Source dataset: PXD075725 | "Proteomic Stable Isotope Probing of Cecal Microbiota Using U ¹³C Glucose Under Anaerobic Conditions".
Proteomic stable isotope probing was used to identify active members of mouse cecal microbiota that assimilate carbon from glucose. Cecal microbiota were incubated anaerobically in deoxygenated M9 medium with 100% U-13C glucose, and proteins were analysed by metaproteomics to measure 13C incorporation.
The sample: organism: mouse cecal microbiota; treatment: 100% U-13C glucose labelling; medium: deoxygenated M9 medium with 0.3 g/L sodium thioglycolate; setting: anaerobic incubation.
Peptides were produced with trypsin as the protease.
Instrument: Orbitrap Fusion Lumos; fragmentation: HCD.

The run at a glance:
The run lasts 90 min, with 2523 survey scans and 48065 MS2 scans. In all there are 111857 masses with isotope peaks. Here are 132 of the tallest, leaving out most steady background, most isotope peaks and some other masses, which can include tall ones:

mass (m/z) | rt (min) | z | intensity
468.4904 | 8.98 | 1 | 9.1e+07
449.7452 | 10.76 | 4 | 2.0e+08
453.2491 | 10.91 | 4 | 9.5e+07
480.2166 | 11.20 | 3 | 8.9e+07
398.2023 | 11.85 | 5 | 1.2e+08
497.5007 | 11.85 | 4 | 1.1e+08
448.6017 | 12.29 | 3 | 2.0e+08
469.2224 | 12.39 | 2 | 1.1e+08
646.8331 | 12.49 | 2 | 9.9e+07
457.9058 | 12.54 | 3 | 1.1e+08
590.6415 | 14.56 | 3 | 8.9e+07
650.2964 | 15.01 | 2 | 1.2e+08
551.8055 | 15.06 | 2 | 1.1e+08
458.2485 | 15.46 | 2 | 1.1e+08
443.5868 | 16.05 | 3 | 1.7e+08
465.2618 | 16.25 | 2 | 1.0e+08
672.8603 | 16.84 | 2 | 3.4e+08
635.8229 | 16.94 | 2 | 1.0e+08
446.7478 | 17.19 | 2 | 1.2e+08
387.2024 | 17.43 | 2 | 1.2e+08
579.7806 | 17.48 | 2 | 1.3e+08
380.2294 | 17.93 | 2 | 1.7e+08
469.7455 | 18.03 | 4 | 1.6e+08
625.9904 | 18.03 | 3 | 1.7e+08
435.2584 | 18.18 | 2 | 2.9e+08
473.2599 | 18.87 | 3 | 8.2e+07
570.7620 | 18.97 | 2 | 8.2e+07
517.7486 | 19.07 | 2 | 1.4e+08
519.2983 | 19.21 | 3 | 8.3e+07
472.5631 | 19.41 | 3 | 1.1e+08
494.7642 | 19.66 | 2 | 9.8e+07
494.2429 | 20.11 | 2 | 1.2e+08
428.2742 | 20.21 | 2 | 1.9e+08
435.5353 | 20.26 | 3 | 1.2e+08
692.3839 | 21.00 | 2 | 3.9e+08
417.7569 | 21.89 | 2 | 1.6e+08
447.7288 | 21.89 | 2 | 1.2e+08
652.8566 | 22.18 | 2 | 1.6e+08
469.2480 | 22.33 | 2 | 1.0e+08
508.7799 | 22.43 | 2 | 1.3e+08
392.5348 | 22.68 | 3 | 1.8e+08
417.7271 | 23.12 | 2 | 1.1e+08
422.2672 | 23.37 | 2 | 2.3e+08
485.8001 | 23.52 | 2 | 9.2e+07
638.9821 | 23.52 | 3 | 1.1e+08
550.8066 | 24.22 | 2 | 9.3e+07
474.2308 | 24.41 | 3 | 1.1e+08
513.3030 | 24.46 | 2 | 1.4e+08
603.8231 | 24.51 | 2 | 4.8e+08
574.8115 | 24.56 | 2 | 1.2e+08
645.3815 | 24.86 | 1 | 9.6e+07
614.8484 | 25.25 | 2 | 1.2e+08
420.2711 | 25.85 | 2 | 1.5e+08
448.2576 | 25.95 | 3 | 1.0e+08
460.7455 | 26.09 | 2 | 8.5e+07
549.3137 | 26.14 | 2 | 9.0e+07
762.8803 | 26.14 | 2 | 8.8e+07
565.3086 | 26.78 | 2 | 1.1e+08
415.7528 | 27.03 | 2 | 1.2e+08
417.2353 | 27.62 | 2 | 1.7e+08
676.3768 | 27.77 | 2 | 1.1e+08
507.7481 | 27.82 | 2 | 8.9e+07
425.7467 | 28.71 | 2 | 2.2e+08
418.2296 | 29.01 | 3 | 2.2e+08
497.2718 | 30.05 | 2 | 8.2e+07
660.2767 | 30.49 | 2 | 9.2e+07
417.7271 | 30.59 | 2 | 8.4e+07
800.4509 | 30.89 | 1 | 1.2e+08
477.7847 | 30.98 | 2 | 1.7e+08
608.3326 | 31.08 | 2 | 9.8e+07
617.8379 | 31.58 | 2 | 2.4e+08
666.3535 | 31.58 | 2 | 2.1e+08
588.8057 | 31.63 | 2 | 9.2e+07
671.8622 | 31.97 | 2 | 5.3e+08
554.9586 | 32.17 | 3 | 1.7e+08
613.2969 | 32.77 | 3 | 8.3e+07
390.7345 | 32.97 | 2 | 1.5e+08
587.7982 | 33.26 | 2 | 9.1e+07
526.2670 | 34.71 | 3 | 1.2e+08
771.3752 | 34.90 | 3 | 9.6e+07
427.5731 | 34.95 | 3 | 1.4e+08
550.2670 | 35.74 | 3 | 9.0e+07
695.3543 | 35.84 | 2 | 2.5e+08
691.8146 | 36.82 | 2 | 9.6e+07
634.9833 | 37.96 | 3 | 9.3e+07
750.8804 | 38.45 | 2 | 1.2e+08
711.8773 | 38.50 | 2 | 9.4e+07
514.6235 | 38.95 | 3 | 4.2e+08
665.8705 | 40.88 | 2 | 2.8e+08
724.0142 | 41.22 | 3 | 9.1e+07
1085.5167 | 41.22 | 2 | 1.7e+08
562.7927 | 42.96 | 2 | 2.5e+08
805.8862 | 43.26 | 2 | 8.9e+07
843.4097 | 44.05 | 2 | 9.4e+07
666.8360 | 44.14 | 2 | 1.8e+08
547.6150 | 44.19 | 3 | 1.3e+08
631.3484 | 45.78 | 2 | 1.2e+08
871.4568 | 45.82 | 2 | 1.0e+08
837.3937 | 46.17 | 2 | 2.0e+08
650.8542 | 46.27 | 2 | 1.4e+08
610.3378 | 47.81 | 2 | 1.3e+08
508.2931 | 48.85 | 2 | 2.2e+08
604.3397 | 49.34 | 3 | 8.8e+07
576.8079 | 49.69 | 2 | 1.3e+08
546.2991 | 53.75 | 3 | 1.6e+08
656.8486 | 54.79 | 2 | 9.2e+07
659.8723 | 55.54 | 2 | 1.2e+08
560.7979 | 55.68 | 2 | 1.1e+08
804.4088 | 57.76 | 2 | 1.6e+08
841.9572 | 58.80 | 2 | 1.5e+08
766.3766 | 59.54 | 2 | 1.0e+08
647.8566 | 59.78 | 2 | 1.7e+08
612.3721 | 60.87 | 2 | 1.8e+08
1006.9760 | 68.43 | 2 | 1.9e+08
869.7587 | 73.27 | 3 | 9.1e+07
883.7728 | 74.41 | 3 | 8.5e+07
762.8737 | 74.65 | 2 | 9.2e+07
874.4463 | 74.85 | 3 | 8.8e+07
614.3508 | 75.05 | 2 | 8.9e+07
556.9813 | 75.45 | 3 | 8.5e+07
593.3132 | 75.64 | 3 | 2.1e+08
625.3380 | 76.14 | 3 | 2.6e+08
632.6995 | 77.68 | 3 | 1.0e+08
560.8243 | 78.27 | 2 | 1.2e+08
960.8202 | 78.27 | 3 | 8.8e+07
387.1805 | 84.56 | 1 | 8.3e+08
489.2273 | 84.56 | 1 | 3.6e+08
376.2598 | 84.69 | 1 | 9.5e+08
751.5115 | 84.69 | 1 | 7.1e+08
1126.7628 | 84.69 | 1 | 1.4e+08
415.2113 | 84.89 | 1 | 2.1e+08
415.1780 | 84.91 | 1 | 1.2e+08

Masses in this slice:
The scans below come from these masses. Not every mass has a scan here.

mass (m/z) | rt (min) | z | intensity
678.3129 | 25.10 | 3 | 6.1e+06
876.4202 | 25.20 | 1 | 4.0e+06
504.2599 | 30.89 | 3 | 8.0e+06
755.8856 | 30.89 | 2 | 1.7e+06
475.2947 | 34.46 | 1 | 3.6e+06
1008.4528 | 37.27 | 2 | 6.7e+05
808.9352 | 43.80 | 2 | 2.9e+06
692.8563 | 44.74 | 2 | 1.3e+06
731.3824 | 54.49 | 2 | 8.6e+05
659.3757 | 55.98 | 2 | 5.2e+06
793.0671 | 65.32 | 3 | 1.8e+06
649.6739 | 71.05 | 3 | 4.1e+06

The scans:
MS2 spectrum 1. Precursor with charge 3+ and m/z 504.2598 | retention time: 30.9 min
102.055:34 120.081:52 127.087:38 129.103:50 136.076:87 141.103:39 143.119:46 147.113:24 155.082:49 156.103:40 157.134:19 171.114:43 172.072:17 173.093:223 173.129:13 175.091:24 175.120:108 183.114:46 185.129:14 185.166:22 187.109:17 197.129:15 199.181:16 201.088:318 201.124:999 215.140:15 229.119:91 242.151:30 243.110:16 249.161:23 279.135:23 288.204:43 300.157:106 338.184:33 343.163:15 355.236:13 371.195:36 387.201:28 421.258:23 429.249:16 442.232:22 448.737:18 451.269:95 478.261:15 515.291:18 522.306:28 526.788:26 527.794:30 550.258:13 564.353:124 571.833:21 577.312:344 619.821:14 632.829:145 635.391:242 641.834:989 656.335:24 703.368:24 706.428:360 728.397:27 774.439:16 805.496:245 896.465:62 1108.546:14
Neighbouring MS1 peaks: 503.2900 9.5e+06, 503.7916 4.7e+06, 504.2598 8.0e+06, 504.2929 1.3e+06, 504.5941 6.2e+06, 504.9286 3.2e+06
Proposed sequence: DIETRPNYTFVR, probability 99%
Peak identities: immonium E at 102.055, immonium F at 120.081, immonium Y at 136.076, y1 at 175.120, a2 at 201.124, b2 at 229.119, internal-ETR at 387.201, y3 at 421.258, y7^2 at 448.737, y4 at 522.306, y8^2 at 526.788, y9^2 at 577.312, y10-18^2 at 632.829, y10^2 at 641.834, y7 at 896.465

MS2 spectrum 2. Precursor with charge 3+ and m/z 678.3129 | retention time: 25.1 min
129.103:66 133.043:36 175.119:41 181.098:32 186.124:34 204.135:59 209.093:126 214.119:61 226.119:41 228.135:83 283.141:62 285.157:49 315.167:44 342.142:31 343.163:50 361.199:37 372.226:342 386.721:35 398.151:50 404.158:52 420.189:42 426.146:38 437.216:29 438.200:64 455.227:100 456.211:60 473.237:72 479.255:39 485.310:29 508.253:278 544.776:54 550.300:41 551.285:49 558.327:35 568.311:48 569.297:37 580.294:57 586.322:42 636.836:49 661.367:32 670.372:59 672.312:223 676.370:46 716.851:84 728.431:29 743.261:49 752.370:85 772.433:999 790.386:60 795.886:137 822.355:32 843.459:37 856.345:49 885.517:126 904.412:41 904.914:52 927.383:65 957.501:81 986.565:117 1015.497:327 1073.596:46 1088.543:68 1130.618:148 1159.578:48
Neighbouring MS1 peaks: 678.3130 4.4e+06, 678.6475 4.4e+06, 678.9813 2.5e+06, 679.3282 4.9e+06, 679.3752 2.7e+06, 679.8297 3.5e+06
Proposed sequence: QPGC[Carbamidomethyl]SAC[Carbamidomethyl]LAMNDDKIPAGK, probability 99%
Peak identities: y1-18 at 129.103, immonium C(cam) at 133.043, y2-18 at 186.124, y2 at 204.135, b2-17 at 209.093, b2 at 226.119, b3 at 283.141, y4 at 372.226, b4-17 at 426.146, y9^2 at 479.255, y5 at 485.310, y10^2 at 544.776, y11^2 at 580.294, y12^2 at 636.836, prec-18^3 at 672.312, y13^2 at 716.851, y7 at 728.431, b7-18 at 743.261, y14^2 at 752.370, y15^2 at 795.886, b15-18^2 at 822.355, y8 at 843.459, b8-18 at 856.345, y17^2 at 904.412, y17^2 13C at 904.914, b9-18 at 927.383, y9 at 957.501, y10 at 1088.543, y11 at 1159.578

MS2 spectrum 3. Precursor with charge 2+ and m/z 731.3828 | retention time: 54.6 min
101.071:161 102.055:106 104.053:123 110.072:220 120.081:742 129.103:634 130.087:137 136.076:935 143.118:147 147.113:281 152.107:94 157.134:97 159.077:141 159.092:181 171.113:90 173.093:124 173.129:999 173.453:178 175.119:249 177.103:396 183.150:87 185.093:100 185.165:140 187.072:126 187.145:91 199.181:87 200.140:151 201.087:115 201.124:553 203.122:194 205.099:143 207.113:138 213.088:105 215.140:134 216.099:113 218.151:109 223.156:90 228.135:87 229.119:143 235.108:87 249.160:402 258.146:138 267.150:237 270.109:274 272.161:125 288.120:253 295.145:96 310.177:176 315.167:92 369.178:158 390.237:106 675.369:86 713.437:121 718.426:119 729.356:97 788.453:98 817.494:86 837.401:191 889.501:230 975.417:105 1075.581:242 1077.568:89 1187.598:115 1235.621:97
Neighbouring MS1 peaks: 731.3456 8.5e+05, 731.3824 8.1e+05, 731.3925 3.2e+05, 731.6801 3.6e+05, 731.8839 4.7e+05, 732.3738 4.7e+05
Proposed sequence: GETVWTLDAVTAAK, probability 99%
Peak identities: immonium E at 102.055, y1-18 at 129.103, y1-17 at 130.087, y1 at 147.113, a2 at 159.077, immonium W at 159.092, b2 at 187.072, y2-18 at 200.140, y2-17 at 201.124, y2 at 218.151, b3-18 at 270.109, y3-17 at 272.161, b3 at 288.120, b4-18 at 369.178, y4 at 390.237, y7 at 675.369, y8 at 788.453, y9 at 889.501, y10 at 1075.581

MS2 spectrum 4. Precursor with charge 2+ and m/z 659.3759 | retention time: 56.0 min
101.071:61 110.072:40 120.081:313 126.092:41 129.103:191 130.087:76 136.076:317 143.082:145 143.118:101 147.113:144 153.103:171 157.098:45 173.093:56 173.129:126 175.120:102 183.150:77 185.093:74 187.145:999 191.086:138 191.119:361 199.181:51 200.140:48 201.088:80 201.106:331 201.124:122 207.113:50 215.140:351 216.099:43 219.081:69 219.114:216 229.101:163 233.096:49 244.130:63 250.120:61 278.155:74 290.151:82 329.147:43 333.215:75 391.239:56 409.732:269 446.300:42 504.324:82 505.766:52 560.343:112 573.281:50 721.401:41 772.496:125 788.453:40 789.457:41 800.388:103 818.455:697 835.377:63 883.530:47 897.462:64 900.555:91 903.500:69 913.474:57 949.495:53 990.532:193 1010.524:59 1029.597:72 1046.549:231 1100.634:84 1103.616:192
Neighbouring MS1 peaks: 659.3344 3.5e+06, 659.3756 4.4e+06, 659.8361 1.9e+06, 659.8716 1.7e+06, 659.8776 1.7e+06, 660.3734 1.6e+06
Proposed sequence: TILSNEGVLLMK, probability 99%
Peak identities: y1-18 at 129.103, y1-17 at 130.087, y1 at 147.113, a2 at 187.145, b2 at 215.140, y2 at 278.155, y3 at 391.239, y4 at 504.324, y7 at 789.457, y8 at 903.500, y9 at 990.532, y10 at 1103.616
Probable second peptide in the scan: AFAEQLVNLSVK (2+, m/z 659.87): b2 at 219.114, b3 at 290.151, y3 at 333.215, y4 at 446.300, y5 at 560.343, y7 at 772.496, y8 at 900.555, y9 at 1029.597, y10 at 1100.634

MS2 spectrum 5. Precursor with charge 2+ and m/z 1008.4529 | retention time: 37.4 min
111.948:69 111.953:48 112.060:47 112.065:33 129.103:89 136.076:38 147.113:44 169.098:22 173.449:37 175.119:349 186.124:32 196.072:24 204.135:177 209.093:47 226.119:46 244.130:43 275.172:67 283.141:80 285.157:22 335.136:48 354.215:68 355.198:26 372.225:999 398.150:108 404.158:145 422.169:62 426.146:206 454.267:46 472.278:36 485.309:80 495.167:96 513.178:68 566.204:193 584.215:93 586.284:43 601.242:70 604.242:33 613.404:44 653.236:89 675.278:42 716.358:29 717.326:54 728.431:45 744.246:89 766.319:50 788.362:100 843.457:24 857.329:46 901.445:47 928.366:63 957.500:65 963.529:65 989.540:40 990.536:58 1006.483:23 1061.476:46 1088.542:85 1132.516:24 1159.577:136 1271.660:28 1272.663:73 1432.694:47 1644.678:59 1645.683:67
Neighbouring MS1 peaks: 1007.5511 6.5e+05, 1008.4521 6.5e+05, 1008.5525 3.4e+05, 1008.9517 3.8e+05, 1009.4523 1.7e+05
Relative to scan 2, the neutral mass is about 17.03 Da lighter. Recurring here: that scan's y2, y4, y5, y7, y8, y9, y10 and y11. Shifted by that mass: scan 2's b2 to 209.093.
Proposed sequence: [Gln->pyro-Glu]-QPGC[Carbamidomethyl]SAC[Carbamidomethyl]LAMNDDKIPAGK, probability 99%
Peak identities: y1-18 at 129.103, y1 at 147.113, internal-PA at 169.098, y2-18 at 186.124, y2 at 204.135, b2 at 209.093, internal-PAG at 226.119, internal-DK at 244.130, y3 at 275.172, y4-18 at 354.215, y4-17 at 355.198, y4 at 372.225, a4 at 398.150, b4 at 426.146, internal-DKIP at 454.267, y5 at 485.309, b5-18 at 495.167, b5 at 513.178, b6-18 at 566.204, b6 at 584.215, y6 at 613.404, y7 at 728.431, b7 at 744.246, y8 at 843.457, b8 at 857.329, b9 at 928.366, y9 at 957.500, y10 at 1088.542, y11 at 1159.577, y12 at 1272.663, y13 at 1432.694, b15 at 1644.678, b15 13C at 1645.683

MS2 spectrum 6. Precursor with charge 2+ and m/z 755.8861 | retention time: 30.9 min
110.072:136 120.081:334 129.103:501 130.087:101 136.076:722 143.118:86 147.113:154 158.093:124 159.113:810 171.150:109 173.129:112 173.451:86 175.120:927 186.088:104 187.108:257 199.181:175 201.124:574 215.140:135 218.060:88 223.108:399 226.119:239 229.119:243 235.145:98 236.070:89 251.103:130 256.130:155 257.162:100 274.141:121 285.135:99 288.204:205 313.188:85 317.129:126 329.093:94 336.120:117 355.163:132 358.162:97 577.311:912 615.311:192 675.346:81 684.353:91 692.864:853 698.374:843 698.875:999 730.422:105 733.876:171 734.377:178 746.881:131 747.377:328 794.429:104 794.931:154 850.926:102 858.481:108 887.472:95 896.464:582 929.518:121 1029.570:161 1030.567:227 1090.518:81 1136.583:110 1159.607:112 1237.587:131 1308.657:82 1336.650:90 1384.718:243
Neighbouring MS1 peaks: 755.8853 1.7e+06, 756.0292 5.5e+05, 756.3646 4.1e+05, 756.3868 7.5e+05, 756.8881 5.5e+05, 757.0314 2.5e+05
The same neutral mass as scan 1, at another charge and at about the same time. Recurring here: that scan's b2, y1, y7 and y9^2.
Proposed sequence: DIETRPNYTFVR, probability 99%
Peak identities: immonium F at 120.081, immonium Y at 136.076, y1-17 at 158.093, y1 at 175.120, a2 at 201.124, b2 at 229.119, y2-17 at 257.162, b3 at 358.162, y9^2 at 577.311, b5 at 615.311, y11^2 at 698.374, y11^2 13C at 698.875, prec-18^2 at 746.881, prec-17^2 at 747.377, y7 at 896.464, b9 at 1090.518, y9-17 at 1136.583, b10 at 1237.587, a11 at 1308.657, b11 at 1336.650

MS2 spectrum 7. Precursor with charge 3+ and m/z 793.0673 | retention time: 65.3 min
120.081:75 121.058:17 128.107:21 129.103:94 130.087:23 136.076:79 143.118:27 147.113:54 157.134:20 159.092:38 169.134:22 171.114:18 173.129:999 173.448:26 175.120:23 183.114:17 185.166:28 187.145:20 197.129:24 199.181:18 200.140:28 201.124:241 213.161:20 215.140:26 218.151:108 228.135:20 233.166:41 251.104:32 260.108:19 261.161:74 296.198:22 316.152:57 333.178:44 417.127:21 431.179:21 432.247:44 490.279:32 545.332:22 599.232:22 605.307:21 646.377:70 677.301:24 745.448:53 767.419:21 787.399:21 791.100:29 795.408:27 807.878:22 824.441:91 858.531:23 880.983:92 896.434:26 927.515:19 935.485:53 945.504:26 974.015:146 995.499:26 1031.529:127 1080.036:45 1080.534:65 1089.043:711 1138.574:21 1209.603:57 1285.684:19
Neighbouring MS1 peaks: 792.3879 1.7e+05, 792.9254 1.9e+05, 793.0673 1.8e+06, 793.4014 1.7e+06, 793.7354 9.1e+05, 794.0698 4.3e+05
Proposed sequence: TVDDGEINENREFIVTIVDAK, probability 99%
Peak identities: immonium F at 120.081, y1-18 at 129.103, y1-17 at 130.087, y1 at 147.113, a2 at 173.129, b2-18 at 183.114, internal-IV-28 at 185.166, internal-TI-28 at 187.145, internal-TI-18 at 197.129, y2-18 at 200.140, b2 at 201.124, internal-IV at 213.161, internal-TI at 215.140, y2 at 218.151, internal-IN at 228.135, internal-FI-28 at 233.166, internal-FI at 261.161, b3 at 316.152, y3 at 333.178, internal-DDGE at 417.127, b4 at 431.179, y4 at 432.247, y5 at 545.332, b6-18 at 599.232, y6 at 646.377, y7 at 745.448, y13^2 at 767.419, prec-17^3 at 787.399, b14-18^2 at 807.878, y14^2 at 824.441, y8 at 858.531, y15^2 at 880.983, y16^2 at 945.504, y17^2 at 974.015, y18^2 at 1031.529, y19-18^2 at 1080.036, b19^2 at 1080.534, y19^2 at 1089.043, y20^2 at 1138.574

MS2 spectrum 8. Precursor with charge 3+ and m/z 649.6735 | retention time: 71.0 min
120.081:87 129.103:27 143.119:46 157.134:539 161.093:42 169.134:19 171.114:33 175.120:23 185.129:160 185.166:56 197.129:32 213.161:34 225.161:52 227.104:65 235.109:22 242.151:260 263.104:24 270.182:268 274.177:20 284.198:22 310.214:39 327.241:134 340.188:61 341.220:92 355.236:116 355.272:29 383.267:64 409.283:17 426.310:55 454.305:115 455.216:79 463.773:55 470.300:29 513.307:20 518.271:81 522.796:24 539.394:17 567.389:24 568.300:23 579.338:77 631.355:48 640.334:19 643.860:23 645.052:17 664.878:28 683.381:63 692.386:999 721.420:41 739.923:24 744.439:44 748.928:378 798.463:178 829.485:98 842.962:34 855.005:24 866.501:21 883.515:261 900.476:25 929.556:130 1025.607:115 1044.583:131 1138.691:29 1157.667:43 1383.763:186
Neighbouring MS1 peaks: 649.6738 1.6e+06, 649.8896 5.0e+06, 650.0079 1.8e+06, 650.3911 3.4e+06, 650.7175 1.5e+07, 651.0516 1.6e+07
Proposed sequence: FDNELEVEDLKELVVR, probability 90%
Peak identities: immonium F at 120.081, y1 at 175.120, a2 at 235.109, b2 at 263.104, y11^2 at 664.878, y12^2 at 721.420, y14^2 at 842.962, y15^2 at 900.476

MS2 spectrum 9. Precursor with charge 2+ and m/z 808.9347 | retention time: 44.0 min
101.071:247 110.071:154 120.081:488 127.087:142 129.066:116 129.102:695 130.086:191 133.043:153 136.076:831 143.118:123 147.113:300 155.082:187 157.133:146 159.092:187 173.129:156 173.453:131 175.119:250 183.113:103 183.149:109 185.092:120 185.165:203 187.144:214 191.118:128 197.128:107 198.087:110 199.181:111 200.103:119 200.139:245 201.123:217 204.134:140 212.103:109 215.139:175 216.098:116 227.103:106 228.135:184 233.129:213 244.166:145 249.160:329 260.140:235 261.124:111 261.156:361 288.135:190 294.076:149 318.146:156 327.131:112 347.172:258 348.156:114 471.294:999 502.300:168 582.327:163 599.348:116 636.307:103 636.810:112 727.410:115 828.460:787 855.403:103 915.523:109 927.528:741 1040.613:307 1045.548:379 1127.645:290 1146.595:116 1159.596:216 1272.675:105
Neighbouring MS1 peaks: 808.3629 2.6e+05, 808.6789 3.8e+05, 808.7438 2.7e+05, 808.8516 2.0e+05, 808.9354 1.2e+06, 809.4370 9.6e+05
Proposed sequence: ATGPYSLVTQQPLGGK, probability 99%
Peak identities: immonium Q at 101.071, y1-18 at 129.102, y1-17 at 130.086, immonium Y at 136.076, y1 at 147.113, b2-18 at 155.082, internal-SL-28 at 173.129, internal-SL-18 at 183.113, internal-SL at 201.123, y2 at 204.134, b3-18 at 212.103, internal-LGG at 228.135, internal-PY-28 at 233.129, internal-PY at 261.124, y3 at 261.156, internal-GPY at 318.146, internal-PYS at 348.156, y5 at 471.294, y6-17 at 582.327, y6 at 599.348, y7 at 727.410, y8 at 828.460, y9 at 927.528, y10 at 1040.613, y11 at 1127.645

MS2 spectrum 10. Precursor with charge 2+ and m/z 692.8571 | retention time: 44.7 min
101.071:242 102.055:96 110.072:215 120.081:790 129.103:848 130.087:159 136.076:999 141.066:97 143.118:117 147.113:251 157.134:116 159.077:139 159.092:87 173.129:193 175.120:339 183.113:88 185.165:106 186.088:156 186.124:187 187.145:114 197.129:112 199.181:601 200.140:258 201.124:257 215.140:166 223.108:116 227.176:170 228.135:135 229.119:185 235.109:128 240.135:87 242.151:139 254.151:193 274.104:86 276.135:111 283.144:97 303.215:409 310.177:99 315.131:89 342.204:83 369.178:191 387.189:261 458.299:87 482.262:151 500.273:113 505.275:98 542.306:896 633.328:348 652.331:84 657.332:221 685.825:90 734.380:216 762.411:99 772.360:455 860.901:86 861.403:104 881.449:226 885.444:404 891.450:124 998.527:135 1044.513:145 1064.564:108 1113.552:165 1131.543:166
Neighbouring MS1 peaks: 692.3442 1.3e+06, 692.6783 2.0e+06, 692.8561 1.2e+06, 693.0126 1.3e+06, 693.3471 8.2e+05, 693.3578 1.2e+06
Proposed sequence: GTIDLLDDPAQAR, probability 99%
Peak identities: immonium Q at 101.071, b2-18 at 141.066, b2 at 159.077, y1 at 175.120, b3-18 at 254.151, internal-IDL at 342.204, b4-18 at 369.178, b4 at 387.189, b5-18 at 482.262, b5 at 500.273, y5 at 542.306, y6 at 657.332, y7 at 772.360, y8 at 885.444, y9 at 998.527, y10 at 1113.552
Probable second peptide in the scan: LLQADFQQSYFTQSDKR (3+, m/z 692.34): b2 at 227.176, y2 at 303.215, y4 at 505.275, y6 at 734.380, y7 at 881.449, y8 at 1044.513, y9 at 1131.543

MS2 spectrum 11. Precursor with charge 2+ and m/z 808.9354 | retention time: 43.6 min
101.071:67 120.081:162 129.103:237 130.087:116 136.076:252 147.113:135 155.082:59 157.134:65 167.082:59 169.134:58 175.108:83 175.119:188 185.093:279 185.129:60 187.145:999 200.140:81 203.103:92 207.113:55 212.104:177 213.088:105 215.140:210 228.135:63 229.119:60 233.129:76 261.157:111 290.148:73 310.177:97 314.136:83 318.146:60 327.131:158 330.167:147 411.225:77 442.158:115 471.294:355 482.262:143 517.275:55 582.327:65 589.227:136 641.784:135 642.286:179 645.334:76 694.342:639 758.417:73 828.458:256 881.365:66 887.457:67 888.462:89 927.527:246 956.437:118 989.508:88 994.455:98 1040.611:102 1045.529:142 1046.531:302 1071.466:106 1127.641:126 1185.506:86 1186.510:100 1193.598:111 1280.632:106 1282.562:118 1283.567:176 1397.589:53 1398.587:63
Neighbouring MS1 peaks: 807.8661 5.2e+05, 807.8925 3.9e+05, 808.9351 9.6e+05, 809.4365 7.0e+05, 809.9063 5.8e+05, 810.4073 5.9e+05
The same precursor as scan 9 and at about the same time. The peaks in common include scan 9's y1, y3, y5, y8, y9, y10 and y11.
Proposed sequence: ATGPYSLVTQQPLGGK, probability 90%
Peak identities: immonium Q at 101.071, y1-18 at 129.103, y1-17 at 130.087, immonium Y at 136.076, y1 at 147.113, b2-18 at 155.082, b3-18 at 212.104, internal-LGG at 228.135, y3 at 261.157, internal-GPY at 318.146, y5 at 471.294, y6-17 at 582.327, y8 at 828.458, y9 at 927.527, y10 at 1040.611, y11 at 1127.641

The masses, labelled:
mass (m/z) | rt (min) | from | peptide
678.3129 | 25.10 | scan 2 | QPGC[Carbamidomethyl]SAC[Carbamidomethyl]LAMNDDKIPAGK
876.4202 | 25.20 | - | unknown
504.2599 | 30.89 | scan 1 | DIETRPNYTFVR
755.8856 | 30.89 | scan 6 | DIETRPNYTFVR
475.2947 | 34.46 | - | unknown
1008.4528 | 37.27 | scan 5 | [Gln->pyro-Glu]-QPGC[Carbamidomethyl]SAC[Carbamidomethyl]LAMNDDKIPAGK
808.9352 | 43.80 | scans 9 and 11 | ATGPYSLVTQQPLGGK
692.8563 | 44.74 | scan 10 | GTIDLLDDPAQAR
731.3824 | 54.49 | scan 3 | GETVWTLDAVTAAK
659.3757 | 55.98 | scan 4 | TILSNEGVLLMK
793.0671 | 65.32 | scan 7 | TVDDGEINENREFIVTIVDAK
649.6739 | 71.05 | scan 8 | FDNELEVEDLKELVVR